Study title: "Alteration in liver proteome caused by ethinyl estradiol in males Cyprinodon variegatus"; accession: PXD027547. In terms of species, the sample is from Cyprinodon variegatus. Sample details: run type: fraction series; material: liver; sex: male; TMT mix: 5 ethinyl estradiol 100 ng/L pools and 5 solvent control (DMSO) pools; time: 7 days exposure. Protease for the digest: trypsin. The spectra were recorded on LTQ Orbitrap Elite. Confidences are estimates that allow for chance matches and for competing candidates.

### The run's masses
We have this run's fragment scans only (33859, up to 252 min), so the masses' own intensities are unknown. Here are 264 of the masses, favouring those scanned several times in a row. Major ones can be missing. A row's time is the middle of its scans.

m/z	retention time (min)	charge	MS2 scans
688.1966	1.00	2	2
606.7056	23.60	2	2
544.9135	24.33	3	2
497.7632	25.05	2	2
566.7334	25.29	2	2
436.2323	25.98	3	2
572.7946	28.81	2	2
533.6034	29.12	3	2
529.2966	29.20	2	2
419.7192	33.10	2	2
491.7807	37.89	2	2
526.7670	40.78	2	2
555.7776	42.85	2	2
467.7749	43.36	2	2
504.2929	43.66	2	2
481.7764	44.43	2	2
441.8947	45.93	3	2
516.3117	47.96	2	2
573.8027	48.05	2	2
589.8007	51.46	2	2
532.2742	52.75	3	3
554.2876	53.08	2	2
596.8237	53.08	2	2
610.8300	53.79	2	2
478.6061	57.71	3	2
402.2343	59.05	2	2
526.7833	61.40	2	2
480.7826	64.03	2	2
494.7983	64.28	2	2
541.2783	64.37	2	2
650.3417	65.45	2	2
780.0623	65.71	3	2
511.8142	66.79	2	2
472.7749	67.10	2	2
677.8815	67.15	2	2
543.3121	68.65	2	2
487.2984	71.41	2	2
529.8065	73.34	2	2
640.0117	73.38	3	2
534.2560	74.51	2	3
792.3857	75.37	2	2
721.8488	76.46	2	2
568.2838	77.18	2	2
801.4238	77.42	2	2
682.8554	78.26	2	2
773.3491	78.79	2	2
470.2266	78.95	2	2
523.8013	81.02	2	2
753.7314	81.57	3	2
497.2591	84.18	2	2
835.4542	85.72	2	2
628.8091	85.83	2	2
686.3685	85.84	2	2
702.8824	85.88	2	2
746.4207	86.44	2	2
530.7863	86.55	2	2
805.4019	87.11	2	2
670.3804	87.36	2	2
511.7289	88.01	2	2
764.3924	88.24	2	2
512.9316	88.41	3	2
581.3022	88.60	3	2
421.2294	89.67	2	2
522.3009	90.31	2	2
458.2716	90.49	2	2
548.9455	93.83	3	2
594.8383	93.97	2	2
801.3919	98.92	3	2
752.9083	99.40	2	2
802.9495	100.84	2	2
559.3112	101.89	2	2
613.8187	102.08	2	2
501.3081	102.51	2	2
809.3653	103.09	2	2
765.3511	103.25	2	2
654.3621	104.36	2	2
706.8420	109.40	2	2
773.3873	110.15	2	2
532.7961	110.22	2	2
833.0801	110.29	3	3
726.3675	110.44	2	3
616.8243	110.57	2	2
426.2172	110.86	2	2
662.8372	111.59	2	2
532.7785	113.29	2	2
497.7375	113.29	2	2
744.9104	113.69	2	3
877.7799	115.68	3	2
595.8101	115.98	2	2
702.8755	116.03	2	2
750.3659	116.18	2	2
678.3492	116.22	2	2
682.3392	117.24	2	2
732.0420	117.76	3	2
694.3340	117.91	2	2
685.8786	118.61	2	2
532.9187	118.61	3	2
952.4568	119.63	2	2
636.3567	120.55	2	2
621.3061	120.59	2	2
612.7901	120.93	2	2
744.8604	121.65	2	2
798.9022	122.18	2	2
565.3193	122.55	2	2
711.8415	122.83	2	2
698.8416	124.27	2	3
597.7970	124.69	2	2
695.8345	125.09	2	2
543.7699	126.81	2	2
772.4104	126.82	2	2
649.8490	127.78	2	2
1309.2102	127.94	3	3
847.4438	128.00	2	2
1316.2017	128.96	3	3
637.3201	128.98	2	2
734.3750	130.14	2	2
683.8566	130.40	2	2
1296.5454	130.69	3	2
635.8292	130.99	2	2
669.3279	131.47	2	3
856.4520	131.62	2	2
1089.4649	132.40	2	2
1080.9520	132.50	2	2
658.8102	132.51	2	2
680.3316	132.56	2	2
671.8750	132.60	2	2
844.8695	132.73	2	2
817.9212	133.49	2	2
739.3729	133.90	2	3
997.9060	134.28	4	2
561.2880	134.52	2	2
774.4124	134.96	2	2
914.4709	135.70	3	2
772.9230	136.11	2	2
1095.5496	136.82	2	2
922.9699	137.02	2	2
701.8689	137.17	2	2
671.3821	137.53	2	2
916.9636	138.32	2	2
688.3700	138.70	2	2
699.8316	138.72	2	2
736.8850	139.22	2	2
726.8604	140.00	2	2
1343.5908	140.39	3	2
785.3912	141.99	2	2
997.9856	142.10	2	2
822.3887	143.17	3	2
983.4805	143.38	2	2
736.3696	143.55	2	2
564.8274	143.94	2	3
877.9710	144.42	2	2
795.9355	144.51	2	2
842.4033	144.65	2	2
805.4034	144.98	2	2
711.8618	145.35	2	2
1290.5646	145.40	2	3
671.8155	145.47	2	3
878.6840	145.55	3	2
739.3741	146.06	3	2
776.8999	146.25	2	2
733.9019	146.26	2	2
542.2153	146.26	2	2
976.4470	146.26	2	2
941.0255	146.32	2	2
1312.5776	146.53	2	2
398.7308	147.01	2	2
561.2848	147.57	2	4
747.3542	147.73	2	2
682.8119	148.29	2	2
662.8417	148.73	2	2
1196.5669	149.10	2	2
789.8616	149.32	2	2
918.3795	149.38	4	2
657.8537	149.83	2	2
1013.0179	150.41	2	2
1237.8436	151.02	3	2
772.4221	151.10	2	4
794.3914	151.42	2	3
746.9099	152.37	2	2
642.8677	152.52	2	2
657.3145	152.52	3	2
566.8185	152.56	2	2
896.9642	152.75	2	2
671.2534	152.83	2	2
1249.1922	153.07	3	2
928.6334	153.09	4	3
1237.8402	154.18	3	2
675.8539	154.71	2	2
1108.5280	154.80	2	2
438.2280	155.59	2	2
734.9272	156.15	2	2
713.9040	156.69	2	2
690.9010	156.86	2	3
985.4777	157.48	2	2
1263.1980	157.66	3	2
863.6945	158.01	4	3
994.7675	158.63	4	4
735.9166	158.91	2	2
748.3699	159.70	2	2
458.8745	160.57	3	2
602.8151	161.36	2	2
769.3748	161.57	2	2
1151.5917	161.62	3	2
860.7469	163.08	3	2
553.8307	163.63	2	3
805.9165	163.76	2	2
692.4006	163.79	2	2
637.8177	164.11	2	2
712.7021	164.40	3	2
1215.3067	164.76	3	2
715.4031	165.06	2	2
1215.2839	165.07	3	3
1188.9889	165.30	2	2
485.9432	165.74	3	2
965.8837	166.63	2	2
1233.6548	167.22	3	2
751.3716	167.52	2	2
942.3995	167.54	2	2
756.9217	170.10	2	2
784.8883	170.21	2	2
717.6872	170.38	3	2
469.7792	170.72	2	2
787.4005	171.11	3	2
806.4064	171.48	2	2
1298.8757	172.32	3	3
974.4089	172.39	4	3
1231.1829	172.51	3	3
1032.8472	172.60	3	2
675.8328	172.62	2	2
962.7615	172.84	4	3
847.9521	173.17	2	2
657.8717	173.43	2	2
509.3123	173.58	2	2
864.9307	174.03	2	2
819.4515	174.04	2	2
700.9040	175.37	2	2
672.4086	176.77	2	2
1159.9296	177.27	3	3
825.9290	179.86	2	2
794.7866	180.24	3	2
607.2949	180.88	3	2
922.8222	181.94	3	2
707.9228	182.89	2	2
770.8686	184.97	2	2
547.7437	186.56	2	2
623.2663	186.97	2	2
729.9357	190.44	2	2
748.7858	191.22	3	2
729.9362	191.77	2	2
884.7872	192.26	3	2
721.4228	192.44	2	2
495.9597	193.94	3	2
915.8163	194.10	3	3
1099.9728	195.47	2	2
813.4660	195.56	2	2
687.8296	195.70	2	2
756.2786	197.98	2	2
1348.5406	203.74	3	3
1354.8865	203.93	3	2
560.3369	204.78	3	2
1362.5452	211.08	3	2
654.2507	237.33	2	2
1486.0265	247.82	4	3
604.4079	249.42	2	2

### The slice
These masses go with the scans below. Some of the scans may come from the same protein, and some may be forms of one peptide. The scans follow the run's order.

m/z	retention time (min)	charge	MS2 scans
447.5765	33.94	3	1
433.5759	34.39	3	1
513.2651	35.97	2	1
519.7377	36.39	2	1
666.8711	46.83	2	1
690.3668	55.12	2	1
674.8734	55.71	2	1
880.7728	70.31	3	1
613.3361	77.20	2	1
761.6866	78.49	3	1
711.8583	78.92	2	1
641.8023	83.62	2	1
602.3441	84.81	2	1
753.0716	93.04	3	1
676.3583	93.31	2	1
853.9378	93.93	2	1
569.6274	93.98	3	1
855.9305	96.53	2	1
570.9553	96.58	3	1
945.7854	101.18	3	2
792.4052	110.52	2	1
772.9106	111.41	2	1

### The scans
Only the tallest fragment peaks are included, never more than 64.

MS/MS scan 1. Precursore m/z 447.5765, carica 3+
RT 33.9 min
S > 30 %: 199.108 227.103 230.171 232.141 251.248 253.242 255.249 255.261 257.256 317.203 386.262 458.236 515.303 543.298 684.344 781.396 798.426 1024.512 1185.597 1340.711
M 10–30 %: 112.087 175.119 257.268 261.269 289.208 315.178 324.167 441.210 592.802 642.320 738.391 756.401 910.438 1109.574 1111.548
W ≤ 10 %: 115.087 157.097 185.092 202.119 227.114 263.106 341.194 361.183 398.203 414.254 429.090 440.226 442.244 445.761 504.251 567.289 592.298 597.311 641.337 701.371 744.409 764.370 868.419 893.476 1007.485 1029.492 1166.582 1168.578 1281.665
Proposed peptide: [TMT6plex]-SPEPSRPEGR [99%]
Annotated peaks:
- y7, 798.426
- y7-NH3, 781.396
- b1, 317.203
- y4, 458.236
- parent, 1340.711
- b3, 543.298
- y9, 1024.512
- a2, 386.262
- y2, 232.141
- y6-NH3, 684.344
- int. PE, 227.103
- tag ion, 230.171
- int. PE-CO, 199.108
- a3, 515.303
- y1, 175.119
- Imm-R-NH3, 112.087
- a1, 289.208
- y4-NH3, 441.210
- y8-NH3, 910.438
- b8, 1109.574
- y3, 361.183
- int. PS, 185.092
- int. PEPSR, 567.289
- int. PSR, 341.194
- y5-NH3, 597.311
- b2, 414.254
- int. PS-CO, 157.097
- y6, 701.371
- y4-H2O, 440.226
- y9-NH3, 1007.485
- b6(2+), 442.244
- y9-NH3(2+), 504.251

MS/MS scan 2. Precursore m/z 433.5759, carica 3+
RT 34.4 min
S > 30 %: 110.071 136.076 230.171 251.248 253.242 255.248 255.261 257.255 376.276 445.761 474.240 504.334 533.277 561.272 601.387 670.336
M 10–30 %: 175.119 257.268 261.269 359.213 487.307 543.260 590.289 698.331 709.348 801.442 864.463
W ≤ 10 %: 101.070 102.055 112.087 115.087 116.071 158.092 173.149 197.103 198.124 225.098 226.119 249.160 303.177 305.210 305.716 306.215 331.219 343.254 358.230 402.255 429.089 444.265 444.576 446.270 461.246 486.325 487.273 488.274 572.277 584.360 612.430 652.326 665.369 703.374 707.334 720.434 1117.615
Proposed peptide: [TMT6plex]-EDSHPQK[TMT6plex] [95%]
Annotated peaks:
- b2, 474.240
- Imm-H, 110.071
- y2, 504.334
- y3, 601.387
- b3, 561.272
- y1, 376.276
- tag ion, 230.171
- a4, 670.336
- a3, 533.277
- y2-NH3, 487.307
- b1, 359.213
- b4, 698.331
- b3-H2O, 543.260
- y3-NH3, 584.360
- a1, 331.219
- Imm-E, 102.055
- y2-H2O, 486.325
- Imm-Q, 101.070
- y4-H2O, 720.434

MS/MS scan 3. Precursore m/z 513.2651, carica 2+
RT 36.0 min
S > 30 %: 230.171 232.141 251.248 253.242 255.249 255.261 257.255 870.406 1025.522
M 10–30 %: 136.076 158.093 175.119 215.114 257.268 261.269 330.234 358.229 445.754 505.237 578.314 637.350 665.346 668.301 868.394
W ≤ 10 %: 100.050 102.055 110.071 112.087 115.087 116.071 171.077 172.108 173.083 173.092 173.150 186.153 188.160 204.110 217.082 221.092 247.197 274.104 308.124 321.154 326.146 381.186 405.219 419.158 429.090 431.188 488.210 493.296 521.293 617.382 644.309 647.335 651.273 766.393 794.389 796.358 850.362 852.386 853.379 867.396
Proposed peptide: [TMT6plex]-QYGSEGR [99%]
Annotated peaks:
- parent, 1025.522
- tag ion, 230.171
- y2, 232.141
- y1, 175.119
- b1, 358.229
- y1-NH3, 158.093
- y6, 668.301
- a1, 330.234
- b3, 578.314
- b4, 665.346
- y2-NH3, 215.114
- Imm-Y, 136.076
- a4, 637.350
- y5, 505.237
- b2, 521.293
- b5, 794.389
- Imm-R-NH3, 112.087
- Imm-E, 102.055
- a5, 766.393
- y6-NH3, 651.273
- b4-H2O, 647.335
- int. GSE, 274.104
- int. YGS, 308.124
- y5-NH3, 488.210
- a2, 493.296
- y4-NH3, 431.188

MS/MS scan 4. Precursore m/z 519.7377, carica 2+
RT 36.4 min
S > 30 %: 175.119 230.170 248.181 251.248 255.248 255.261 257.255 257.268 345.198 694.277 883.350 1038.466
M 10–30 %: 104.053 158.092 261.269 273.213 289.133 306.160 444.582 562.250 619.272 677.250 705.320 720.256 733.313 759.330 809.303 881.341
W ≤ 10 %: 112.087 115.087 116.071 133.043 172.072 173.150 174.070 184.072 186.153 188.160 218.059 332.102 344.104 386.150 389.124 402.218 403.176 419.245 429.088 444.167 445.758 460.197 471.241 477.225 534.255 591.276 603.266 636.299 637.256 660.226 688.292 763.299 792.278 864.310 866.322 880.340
Proposed peptide: [TMT6plex]-N[Deamidated]GC[Carbamidomethyl]GNMR [99%]
Annotated peaks:
- y6, 694.277
- b1, 345.198
- y1, 175.119
- parent, 1038.466
- tag ion, 230.170
- b5, 733.313
- b4, 619.272
- a5, 705.320
- y1-NH3, 158.092
- y2-NH3, 289.133
- Imm-M, 104.053
- y6-NH3, 677.250
- b3, 562.250
- y2, 306.160
- y3-NH3, 403.176
- a3, 534.255
- b2, 402.218
- Imm-R-NH3, 112.087
- y4, 477.225
- a4, 591.276
- int. GC[Carbamidomethyl]GN, 389.124
- Imm-C(cam), 133.043
- int. C[Carbamidomethyl]GN, 332.102
- y5, 637.256
- y4-NH3, 460.197

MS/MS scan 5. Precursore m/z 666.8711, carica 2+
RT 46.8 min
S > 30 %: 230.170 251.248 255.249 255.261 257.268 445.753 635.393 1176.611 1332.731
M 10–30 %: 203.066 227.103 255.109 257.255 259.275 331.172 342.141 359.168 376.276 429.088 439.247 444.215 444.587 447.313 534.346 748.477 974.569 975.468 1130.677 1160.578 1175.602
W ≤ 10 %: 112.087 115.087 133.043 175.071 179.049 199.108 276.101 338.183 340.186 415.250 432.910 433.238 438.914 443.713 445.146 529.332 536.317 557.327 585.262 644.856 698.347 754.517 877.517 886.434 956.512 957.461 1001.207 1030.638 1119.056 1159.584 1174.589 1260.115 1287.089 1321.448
Proposed peptide: SDRPELTSAK[TMT6plex] [99%]
Annotated peaks:
- parent, 1332.731
- tag ion, 230.170
- y4, 635.393
- y7, 974.569
- b3, 359.168
- y5, 748.477
- y8, 1130.677
- y3, 534.346
- y1, 376.276
- b3-NH3, 342.141
- a3, 331.172
- y2, 447.313
- b2, 203.066
- b9, 957.461
- b5, 585.262
- y8-NH3(2+), 557.327
- y6, 877.517
- Imm-R-NH3, 112.087
- int. PEL, 340.186
- a2, 175.071
- b8, 886.434
- b8(2+), 443.713
- b6, 698.347

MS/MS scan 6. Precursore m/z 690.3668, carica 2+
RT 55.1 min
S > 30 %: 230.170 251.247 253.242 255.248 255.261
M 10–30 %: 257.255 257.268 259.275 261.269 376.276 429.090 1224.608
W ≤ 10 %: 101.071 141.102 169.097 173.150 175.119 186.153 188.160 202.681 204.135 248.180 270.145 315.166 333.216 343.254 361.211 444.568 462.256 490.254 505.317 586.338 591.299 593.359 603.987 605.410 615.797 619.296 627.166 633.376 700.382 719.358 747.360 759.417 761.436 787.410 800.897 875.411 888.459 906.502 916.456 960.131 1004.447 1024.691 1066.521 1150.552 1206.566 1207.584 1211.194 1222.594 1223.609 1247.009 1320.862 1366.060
Proposed peptide: [TMT6plex]-MEEQQEK[TMT6plex] [75%]
Annotated peaks:
- tag ion, 230.170
- y1, 376.276
- b2, 490.254
- b4, 747.360
- b3, 619.296
- a1, 333.216
- a4, 719.358
- b1, 361.211
- b6, 1004.447
- a3, 591.299
- y2, 505.317
- y4, 761.436
- y3, 633.376
- b5, 875.411
- Imm-Q, 101.071
- a2, 462.256

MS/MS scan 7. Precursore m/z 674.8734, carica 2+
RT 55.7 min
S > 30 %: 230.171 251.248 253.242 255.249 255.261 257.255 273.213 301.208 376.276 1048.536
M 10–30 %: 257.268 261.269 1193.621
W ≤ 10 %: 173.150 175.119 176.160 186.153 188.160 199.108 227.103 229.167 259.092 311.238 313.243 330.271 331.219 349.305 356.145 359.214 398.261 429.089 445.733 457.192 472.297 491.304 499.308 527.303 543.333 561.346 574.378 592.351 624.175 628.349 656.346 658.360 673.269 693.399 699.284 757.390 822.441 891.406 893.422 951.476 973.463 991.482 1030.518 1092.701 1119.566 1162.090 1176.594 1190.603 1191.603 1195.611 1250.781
Proposed peptide: [TMT6plex]-APEETTDK[TMT6plex] [99%]
Annotated peaks:
- tag ion, 230.171
- b1, 301.208
- a1, 273.213
- y1, 376.276
- y7, 1048.536
- y3, 592.351
- y4, 693.399
- y5, 822.441
- y2, 491.304
- b3, 527.303
- b7, 973.463
- y6, 951.476
- int. PEE, 356.145
- b4, 656.346
- b5, 757.390
- a4, 628.349
- a3, 499.308
- int. PEETTD, 673.269
- int. PEET, 457.192
- y7-H2O, 1030.518
- b2, 398.261

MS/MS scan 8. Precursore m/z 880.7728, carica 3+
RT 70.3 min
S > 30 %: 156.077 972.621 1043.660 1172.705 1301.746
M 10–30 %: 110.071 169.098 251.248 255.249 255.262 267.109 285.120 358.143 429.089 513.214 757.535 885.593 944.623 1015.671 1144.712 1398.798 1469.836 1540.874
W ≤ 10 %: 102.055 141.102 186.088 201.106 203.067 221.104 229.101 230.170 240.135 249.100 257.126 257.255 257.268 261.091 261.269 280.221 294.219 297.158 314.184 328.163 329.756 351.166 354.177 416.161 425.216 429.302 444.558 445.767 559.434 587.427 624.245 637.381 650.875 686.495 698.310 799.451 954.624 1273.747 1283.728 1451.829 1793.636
Proposed peptide: [TMT6plex]-K[TMT6plex]VAQSAEEPAAGQASDEPMEH [99%]
Annotated peaks:
- b8, 1301.746
- b7, 1172.705
- b5, 972.621
- y1, 156.077
- b6, 1043.660
- b10, 1469.836
- b4, 885.593
- y4, 513.214
- a7, 1144.712
- b9, 1398.798
- a6, 1015.671
- b3, 757.535
- y2-H2O, 267.109
- Imm-H, 110.071
- int. PA, 169.098
- y2, 285.120
- a5, 944.623
- b11, 1540.874
- int. EPM, 358.143
- b1, 587.427
- b8-H2O, 1283.728
- b10-H2O, 1451.829
- int. PM, 229.101
- tag ion, 230.170
- int. PM-CO, 201.106
- a8, 1273.747
- y5-H2O, 624.245
- b12(2+), 799.451
- int. PAA, 240.135
- b1(2+), 294.219
- int. PA-CO, 141.102
- b2, 686.495
- int. PAAG, 297.158
- y3, 416.161
- int. GQ, 186.088
- int. PAAGQ, 425.216
- int. ME, 261.091
- int. SD, 203.067
- int. AAGQ, 328.163
- int. AGQ, 257.126
- a1, 559.434
- Imm-E, 102.055

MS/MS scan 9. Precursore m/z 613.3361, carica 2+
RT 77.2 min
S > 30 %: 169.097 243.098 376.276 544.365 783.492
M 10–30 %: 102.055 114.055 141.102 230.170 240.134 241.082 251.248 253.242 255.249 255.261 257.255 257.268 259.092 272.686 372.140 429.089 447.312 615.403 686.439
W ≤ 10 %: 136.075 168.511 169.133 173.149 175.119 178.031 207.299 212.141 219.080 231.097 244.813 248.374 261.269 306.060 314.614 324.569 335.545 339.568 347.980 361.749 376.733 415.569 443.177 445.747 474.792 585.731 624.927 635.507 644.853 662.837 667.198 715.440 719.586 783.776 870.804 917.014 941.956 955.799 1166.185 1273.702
Proposed peptide: [Acetyl]-AEEAPAAPAK[TMT6plex] [99%]
Annotated peaks:
- y3, 544.365
- b2, 243.098
- int. AP, 169.097
- y6, 783.492
- y1, 376.276
- int. EE, 259.092
- Imm-E, 102.055
- y4, 615.403
- int. APA, 240.134
- b3, 372.140
- tag ion, 230.170
- b1, 114.055
- int. EE-H2O, 241.082
- y2, 447.312
- int. AP-CO, 141.102
- y5, 686.439
- b4, 443.177
- int. EE-CO, 231.097

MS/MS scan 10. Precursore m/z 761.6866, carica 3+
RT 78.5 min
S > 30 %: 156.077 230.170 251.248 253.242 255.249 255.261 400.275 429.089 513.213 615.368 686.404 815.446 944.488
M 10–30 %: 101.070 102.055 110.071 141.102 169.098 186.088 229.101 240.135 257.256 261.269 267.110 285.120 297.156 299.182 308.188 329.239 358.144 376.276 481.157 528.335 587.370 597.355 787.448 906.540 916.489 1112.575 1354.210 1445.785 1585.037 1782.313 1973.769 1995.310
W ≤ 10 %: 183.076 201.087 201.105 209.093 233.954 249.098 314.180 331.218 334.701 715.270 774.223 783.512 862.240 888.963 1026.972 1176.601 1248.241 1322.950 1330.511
Relative to scan 8, the neutral mass is about 357.26 Da lighter. Recurring here: that scan's y1, y2 and y4. Shifted by that mass: scan 8's b2 to 329.239 (b1 here), b3 to 400.275 (b2 here), b4 to 528.335 (b3 here), b5 to 615.368 (b4 here), b6 to 686.404 (b5 here).
Proposed peptide: [TMT6plex]-VAQSAEEPAAGQASDEPMEH [99%]
Annotated peaks:
- b7, 944.488
- b6, 815.446
- b5, 686.404
- y4, 513.213
- y1, 156.077
- b4, 615.368
- tag ion, 230.170
- b2, 400.275
- Imm-H, 110.071
- b1, 329.239
- int. PA, 169.098
- y2, 285.120
- y2-H2O, 267.110
- int. PA-CO, 141.102
- b3, 528.335
- a6, 787.448
- int. GQ, 186.088
- int. PAA, 240.135
- a7, 916.489
- int. EPM, 358.144
- b4-H2O, 597.355
- Imm-E, 102.055
- a4, 587.370
- Imm-Q, 101.070
- int. PM, 229.101
- int. PAAG, 297.156
- b9, 1112.575
- int. AE, 201.087
- int. PM-CO, 201.105
- int. AE-H2O, 183.076

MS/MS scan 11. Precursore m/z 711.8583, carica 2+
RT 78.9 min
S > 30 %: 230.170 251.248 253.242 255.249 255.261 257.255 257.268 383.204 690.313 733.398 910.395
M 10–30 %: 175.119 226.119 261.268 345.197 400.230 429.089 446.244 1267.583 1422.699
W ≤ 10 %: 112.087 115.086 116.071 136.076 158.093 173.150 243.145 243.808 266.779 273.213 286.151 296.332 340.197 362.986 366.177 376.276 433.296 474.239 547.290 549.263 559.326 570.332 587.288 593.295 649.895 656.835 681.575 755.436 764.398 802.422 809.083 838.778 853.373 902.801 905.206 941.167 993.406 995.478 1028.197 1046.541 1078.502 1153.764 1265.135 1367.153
Proposed peptide: [TMT6plex]-DETN[Deamidated]YGIPQR [99%]
Annotated peaks:
- y6, 733.398
- b4, 690.313
- y3-NH3, 383.204
- tag ion, 230.170
- b6, 910.395
- y1, 175.119
- parent, 1422.699
- y3, 400.230
- b1, 345.197
- a2, 446.244
- b2, 474.239
- y2-NH3, 286.151
- Imm-Y, 136.076
- y1-NH3, 158.093
- y9, 1078.502
- y5, 570.332
- Imm-R-NH3, 112.087
- b5, 853.373
- a3, 547.290

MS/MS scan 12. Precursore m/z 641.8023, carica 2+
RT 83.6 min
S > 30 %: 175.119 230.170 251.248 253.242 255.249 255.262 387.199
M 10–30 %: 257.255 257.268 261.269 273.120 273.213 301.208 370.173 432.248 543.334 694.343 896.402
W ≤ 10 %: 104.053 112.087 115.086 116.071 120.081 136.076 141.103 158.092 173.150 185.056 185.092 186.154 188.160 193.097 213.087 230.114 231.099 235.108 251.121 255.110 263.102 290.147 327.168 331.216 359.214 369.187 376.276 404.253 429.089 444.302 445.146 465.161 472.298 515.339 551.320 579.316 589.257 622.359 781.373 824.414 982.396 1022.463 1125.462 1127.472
Proposed peptide: [TMT6plex]-AMFDSDPDR [99%]
Annotated peaks:
- y3, 387.199
- y1, 175.119
- tag ion, 230.170
- y3-NH3, 370.173
- b4, 694.343
- b6, 896.402
- b1, 301.208
- b2, 432.248
- y2-NH3, 273.120
- a1, 273.213
- int. DP, 213.087
- y1-NH3, 158.092
- y5, 589.257
- b3, 579.316
- a2, 404.253
- int. DP-CO, 185.092
- Imm-F, 120.081
- y2, 290.147
- b5, 781.373
- Imm-R-NH3, 112.087
- a3, 551.320
- Imm-M, 104.053
- int. FD, 263.102
- y8, 982.396
- int. FDSD, 465.161
- y3-H2O, 369.187
- int. FD-CO, 235.108

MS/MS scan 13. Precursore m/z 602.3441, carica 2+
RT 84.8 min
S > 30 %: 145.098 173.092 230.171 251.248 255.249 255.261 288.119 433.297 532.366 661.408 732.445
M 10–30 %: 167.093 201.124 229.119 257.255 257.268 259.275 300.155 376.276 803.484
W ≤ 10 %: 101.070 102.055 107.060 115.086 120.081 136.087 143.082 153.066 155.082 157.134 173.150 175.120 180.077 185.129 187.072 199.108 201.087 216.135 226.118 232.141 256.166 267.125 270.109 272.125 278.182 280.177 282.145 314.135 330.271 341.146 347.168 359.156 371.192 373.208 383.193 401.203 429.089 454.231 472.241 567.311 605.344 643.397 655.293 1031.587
Proposed peptide: TADLAAEVGK[TMT6plex] [99%]
Annotated peaks:
- b3, 288.119
- y2, 433.297
- b2, 173.092
- y3, 532.366
- tag ion, 230.171
- y5, 732.445
- y4, 661.408
- a2, 145.098
- y1, 376.276
- y6, 803.484
- int. DL-CO, 201.124
- int. DL, 229.119
- int. ADL, 300.155
- int. LA, 185.129
- b3-H2O, 270.109
- a4, 373.208
- int. AE, 201.087
- int. ADLA, 371.192
- y4-H2O, 643.397
- int. AAE, 272.125
- int. AA, 143.082
- b4-H2O, 383.193
- b5, 472.241
- b2-H2O, 155.082
- int. LAA, 256.166
- b4, 401.203
- b5-H2O, 454.231
- int. LA-CO, 157.134
- Imm-E, 102.055
- int. AD, 187.072
- y8, 1031.587
- int. AA-CO, 115.086

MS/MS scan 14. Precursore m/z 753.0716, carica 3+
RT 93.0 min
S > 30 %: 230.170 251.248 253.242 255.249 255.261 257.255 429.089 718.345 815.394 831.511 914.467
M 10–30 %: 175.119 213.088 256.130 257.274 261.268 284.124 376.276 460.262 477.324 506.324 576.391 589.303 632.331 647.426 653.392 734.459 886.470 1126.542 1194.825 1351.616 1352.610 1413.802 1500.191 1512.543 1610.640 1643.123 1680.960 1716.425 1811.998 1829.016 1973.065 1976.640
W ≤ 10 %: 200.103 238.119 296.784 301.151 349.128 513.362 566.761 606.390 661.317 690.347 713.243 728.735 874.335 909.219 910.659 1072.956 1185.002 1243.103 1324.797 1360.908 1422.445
Proposed peptide: [TMT6plex]-TEEEPVPDAQTPSAVTK[TMT6plex] [99%]
Annotated peaks:
- b4, 718.345
- tag ion, 230.170
- y6, 831.511
- b6, 914.467
- b5, 815.394
- y2, 477.324
- y1, 376.276
- a6, 886.470
- b2, 460.262
- b3, 589.303
- b8, 1126.542
- y5, 734.459
- y3, 576.391
- int. PDA, 284.124
- y4, 647.426
- int. PSA, 256.130
- int. PSA-H2O, 238.119
- a4, 690.347
- int. AQT, 301.151

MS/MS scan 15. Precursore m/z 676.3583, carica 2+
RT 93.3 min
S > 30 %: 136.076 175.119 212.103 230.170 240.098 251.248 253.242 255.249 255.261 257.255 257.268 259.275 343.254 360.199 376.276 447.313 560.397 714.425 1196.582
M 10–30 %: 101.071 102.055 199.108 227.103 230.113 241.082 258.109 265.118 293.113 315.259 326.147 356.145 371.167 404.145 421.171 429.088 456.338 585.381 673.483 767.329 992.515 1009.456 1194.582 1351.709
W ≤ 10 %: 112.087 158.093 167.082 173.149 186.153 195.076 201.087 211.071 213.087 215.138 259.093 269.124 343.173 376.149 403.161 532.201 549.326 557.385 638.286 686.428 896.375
Proposed peptide: [TMT6plex]-LIEEYDGQR [99%]
Annotated peaks:
- tag ion, 230.170
- Imm-Y, 136.076
- y3, 360.199
- y1, 175.119
- b4, 714.425
- b1, 343.254
- b3, 585.381
- a1, 315.259
- parent, 1351.709
- y8, 1009.456
- b2, 456.338
- Imm-Q, 101.071
- b6, 992.515
- Imm-E, 102.055
- y6, 767.329
- y7, 896.375
- a4, 686.428
- y1-NH3, 158.093
- y5, 638.286
- a3, 557.385
- y3-NH3, 343.173
- Imm-R-NH3, 112.087

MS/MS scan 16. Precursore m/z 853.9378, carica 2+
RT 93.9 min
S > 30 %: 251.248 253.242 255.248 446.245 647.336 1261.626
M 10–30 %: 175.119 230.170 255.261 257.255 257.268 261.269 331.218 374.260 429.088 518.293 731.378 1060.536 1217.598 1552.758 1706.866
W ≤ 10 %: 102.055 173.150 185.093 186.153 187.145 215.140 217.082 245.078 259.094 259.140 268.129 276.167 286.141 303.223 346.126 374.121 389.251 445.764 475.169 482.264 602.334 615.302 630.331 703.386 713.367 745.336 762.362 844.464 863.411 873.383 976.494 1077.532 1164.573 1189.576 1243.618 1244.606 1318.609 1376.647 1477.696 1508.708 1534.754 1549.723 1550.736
Proposed peptide: [TMT6plex]-TDPSTLTDEEITR [99%]
Annotated peaks:
- y11, 1261.626
- b2, 446.245
- y5, 647.336
- tag ion, 230.170
- parent, 1706.866
- y1, 175.119
- b5, 731.378
- b8, 1060.536
- y4, 518.293
- b1, 331.218
- y2-NH3, 259.140
- y3, 389.251
- a1, 303.223
- b5-H2O, 713.367
- y11-H2O, 1243.618
- int. PST-H2O, 268.129
- b4, 630.331
- y11-NH3, 1244.606
- y2, 276.167
- b9, 1189.576
- b6, 844.464
- y8, 976.494
- int. DEE, 374.121
- int. TL, 215.140
- int. TDE, 346.126
- y12, 1376.647
- y6, 762.362
- int. PSTLTD, 615.302
- y7, 863.411
- int. PST, 286.141
- int. EE, 259.094
- y10, 1164.573
- a4, 602.334
- int. TDEE, 475.169
- int. TL-CO, 187.145
- y6-NH3, 745.336
- y9, 1077.532
- int. TD, 217.082
- int. PS, 185.093
- a5, 703.386
- int. DE, 245.078
- Imm-E, 102.055

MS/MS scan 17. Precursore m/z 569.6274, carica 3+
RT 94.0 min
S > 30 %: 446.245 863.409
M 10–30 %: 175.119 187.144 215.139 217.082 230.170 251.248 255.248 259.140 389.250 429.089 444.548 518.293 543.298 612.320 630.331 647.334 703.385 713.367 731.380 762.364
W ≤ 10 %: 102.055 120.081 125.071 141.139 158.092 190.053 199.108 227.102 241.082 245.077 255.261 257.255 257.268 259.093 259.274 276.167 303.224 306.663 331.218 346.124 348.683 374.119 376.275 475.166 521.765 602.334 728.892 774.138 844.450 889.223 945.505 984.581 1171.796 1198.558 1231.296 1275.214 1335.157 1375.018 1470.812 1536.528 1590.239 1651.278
The same neutral mass as scan 16, at another charge and at about the same time. Shared peaks include scan 16's b5, y1, y2, y3, y4, y5, y6 and y7.
Proposed peptide: [TMT6plex]-TDPSTLTDEEITR [99%]
Annotated peaks:
- b2, 446.245
- y7, 863.409
- b5-H2O, 713.367
- b4-H2O, 612.320
- y5, 647.334
- b4, 630.331
- y1, 175.119
- y6, 762.364
- b5, 731.380
- y3, 389.250
- a5, 703.385
- b3, 543.298
- y4, 518.293
- int. TL-CO, 187.144
- tag ion, 230.170
- int. TL, 215.139
- int. TD, 217.082
- y2-NH3, 259.140
- b1, 331.218
- int. TDEE, 475.166
- int. DE, 245.077
- int. DEE, 374.119
- int. EE, 259.093
- y2, 276.167
- a4, 602.334
- int. TDE, 346.124
- a1, 303.224
- int. EE-H2O, 241.082
- y1-NH3, 158.092
- b7, 945.505
- Imm-E, 102.055

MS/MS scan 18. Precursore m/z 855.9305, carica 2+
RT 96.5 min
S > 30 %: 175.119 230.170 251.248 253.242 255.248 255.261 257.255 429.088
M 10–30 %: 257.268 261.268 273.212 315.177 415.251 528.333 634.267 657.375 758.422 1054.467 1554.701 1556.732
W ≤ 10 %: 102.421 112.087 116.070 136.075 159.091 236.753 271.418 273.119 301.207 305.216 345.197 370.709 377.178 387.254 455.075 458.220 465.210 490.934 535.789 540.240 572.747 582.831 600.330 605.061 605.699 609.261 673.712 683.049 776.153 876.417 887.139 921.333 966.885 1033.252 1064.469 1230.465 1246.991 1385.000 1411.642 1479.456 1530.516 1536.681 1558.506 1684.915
Proposed peptide: [TMT6plex]-AGGIETVANEYSDR [99%]
Annotated peaks:
- y1, 175.119
- tag ion, 230.170
- b6, 758.422
- b4, 528.333
- a1, 273.212
- b3, 415.251
- b5, 657.375
- b1, 301.207
- y4, 540.240
- Imm-R-NH3, 112.087
- Imm-Y, 136.075
- y3, 377.178
- a3, 387.254
- y2-NH3, 273.119

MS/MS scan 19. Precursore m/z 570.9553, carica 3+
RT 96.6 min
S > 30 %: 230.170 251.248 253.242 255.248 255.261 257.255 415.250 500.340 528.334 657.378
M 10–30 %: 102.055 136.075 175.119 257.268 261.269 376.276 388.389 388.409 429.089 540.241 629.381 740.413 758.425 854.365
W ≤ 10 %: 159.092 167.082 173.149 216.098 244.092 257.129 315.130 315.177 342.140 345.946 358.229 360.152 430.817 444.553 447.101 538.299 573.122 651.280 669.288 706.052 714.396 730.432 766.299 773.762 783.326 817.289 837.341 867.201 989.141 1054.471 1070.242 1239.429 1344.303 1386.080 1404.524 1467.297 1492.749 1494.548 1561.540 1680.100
Same neutral mass as scan 18, in a different charge state and at about the same time. The peaks in common include that scan's b3, b4, b5, b6, y1 and y4.
Proposed peptide: [TMT6plex]-AGGIETVANEYSDR [99%]
Annotated peaks:
- tag ion, 230.170
- b5, 657.378
- b4, 528.334
- b3, 415.250
- a4, 500.340
- y1, 175.119
- b6, 758.425
- y7, 854.365
- Imm-E, 102.055
- b6-H2O, 740.413
- y4, 540.241
- a5, 629.381
- Imm-Y, 136.075
- y5, 669.288
- y3-NH3, 360.152
- y6, 783.326
- y9, 1054.471
- a6, 730.432
- y6-NH3, 766.299
- y7-NH3, 837.341
- b2, 358.229
- int. ANE, 315.130
- y5-H2O, 651.280

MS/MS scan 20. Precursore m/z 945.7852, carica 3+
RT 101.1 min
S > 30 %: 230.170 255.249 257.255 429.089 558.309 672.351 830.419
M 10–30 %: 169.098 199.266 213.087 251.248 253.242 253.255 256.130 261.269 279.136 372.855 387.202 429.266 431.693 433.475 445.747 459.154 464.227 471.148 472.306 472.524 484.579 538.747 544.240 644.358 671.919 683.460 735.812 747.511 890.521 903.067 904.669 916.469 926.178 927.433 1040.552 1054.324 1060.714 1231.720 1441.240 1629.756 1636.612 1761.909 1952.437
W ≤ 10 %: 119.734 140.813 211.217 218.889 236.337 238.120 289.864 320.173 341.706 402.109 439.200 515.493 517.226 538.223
Proposed peptide: [TMT6plex]-GAAENTGNPASETTENK[TMT6plex]PDMDLD [60%]
Annotated peaks:
- tag ion, 230.170
- b7, 830.419
- b5, 672.351
- b4, 558.309
- b3, 429.266
- b8-NH3, 927.433
- a5, 644.358

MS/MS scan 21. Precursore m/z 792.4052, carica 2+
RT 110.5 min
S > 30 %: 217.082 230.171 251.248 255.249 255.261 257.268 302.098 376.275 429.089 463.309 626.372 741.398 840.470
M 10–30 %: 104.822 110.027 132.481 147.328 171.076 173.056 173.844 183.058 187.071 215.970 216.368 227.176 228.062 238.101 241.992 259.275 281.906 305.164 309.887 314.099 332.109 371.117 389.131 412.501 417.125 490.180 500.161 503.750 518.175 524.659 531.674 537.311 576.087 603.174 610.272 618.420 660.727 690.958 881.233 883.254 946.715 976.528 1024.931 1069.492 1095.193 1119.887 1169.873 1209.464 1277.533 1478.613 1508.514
Proposed peptide: TDDGEILVDYSK[TMT6plex] [99%]
Annotated peaks:
- tag ion, 230.171
- y4, 741.398
- y3, 626.372
- y5, 840.470
- y2, 463.309
- y1, 376.275
- b2, 217.082
- int. DGE, 302.098
- a5, 490.180
- int. DDGE, 417.125
- b4-H2O, 371.117
- b5, 518.175
- b3, 332.109
- b3-H2O, 314.099
- b4, 389.131
- b5-H2O, 500.161

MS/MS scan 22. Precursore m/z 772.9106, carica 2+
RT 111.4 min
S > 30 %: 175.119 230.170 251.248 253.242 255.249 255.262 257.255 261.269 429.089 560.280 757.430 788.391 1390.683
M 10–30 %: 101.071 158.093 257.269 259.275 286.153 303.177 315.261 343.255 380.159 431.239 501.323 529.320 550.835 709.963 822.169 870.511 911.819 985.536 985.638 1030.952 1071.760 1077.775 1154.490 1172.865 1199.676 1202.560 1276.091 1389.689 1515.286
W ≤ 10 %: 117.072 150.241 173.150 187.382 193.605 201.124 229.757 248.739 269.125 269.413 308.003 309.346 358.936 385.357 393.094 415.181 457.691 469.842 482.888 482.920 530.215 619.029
Proposed peptide: [TMT6plex]-LGELDLDEQQR [99%]
Annotated peaks:
- tag ion, 230.170
- b5, 757.430
- y4, 560.280
- y6, 788.391
- y1, 175.119
- y2-NH3, 286.153
- b7, 985.536
- y10, 1202.560
- a1, 315.261
- y3, 431.239
- b3, 529.320
- a3, 501.323
- Imm-Q, 101.071
- y1-NH3, 158.093
- b1, 343.255
- b6, 870.511
- y2, 303.177
- int. GELD, 415.181

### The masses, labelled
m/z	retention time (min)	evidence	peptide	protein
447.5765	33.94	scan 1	[TMT6plex]-SPEPSRPEGR	Abhydrolase domain containing 16A, phospholipase (A0A3Q2DIK5)
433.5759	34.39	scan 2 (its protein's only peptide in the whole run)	[TMT6plex]-EDSHPQK[TMT6plex]	Aspartate aminotransferase (A0A3Q2CAY0) (rests on one peptide)
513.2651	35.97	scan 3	[TMT6plex]-QYGSEGR	Transmembrane p24 trafficking protein 9 (A0A3Q2CJV9)
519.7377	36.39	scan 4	[TMT6plex]-N[Deamidated]GC[Carbamidomethyl]GNMR	C-1-tetrahydrofolate synthase, cytoplasmic (A0A3Q2CY29)
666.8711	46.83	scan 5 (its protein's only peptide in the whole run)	SDRPELTSAK[TMT6plex]	Electron transfer flavoprotein subunit alpha (A0A3Q2D5N0) (rests on one peptide)
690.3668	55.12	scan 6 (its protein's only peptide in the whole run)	[TMT6plex]-MEEQQEK[TMT6plex] (uncertain)	Amino acid transporter (A0A3Q2CJ06), if the peptide is right (rests on one peptide)
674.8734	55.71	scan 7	[TMT6plex]-APEETTDK[TMT6plex]	Heat shock protein 4b (A0A3Q2DAN5)
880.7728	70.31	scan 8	[TMT6plex]-K[TMT6plex]VAQSAEEPAAGQASDEPMEH	Proteasome subunit alpha type-1 (A0A3Q2D331)
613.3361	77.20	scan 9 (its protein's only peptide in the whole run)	[Acetyl]-AEEAPAAPAK[TMT6plex]	H15 domain-containing protein (A0A3Q2DWY9) (rests on one peptide)
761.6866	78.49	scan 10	[TMT6plex]-VAQSAEEPAAGQASDEPMEH	Proteasome subunit alpha type-1 (A0A3Q2D331)
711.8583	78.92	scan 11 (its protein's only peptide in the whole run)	[TMT6plex]-DETN[Deamidated]YGIPQR	Small ribosomal subunit protein RACK1 (A0A3Q2DCN2) (rests on one peptide)
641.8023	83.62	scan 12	[TMT6plex]-AMFDSDPDR	Glucose-6-phosphate isomerase (A0A3Q2G2P3)
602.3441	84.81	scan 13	TADLAAEVGK[TMT6plex]	C-1-tetrahydrofolate synthase, cytoplasmic (A0A3Q2CY29)
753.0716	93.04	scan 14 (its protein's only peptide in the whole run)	[TMT6plex]-TEEEPVPDAQTPSAVTK[TMT6plex]	Metadherin a (A0A3Q2DKG9) (rests on one peptide)
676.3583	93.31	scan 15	[TMT6plex]-LIEEYDGQR	Abhydrolase domain containing 16A, phospholipase (A0A3Q2DIK5)
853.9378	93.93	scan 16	[TMT6plex]-TDPSTLTDEEITR	C-1-tetrahydrofolate synthase, cytoplasmic (A0A3Q2CY29)
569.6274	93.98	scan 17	[TMT6plex]-TDPSTLTDEEITR	C-1-tetrahydrofolate synthase, cytoplasmic (A0A3Q2CY29)
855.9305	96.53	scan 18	[TMT6plex]-AGGIETVANEYSDR	Heat shock protein 4b (A0A3Q2DAN5)
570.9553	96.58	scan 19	[TMT6plex]-AGGIETVANEYSDR	Heat shock protein 4b (A0A3Q2DAN5)
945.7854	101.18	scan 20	[TMT6plex]-GAAENTGNPASETTENK[TMT6plex]PDMDLD (uncertain)	Heat shock protein 4b (A0A3Q2DAN5), if the peptide is right
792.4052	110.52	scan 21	TDDGEILVDYSK[TMT6plex]	Glucose-6-phosphate isomerase (A0A3Q2G2P3)
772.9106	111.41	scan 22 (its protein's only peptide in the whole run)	[TMT6plex]-LGELDLDEQQR	Dual specificity mitogen-activated protein kinase kinase 2 (A0A3Q2D8C9) (rests on one peptide)

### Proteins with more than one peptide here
- Scans 1 and 15: 2 peptides of Abhydrolase domain containing 16A, phospholipase (A0A3Q2DIK5). These scans cover residues 21-30 and 229-237 of its 543 residues.
- Scans 4, 13, 16 and 17: 3 peptides of C-1-tetrahydrofolate synthase, cytoplasmic (A0A3Q2CY29). These scans cover residues 198-207, 504-516 and 732-738 of its 934 residues.
- Scans 7, 18 and 19: 2 peptides of Heat shock protein 4b (A0A3Q2DAN5). These scans cover residues 20-33 and 815-822 of its 845 residues. Scan 20 may belong here too.
- Scans 8 and 10: 2 peptides of Proteasome subunit alpha type-1 (A0A3Q2D331). These scans cover residues 218-238 of its 238 residues.
- Scans 12 and 21: 2 peptides of Glucose-6-phosphate isomerase (A0A3Q2G2P3). These scans cover residues 27-35 and 45-56 of its 553 residues.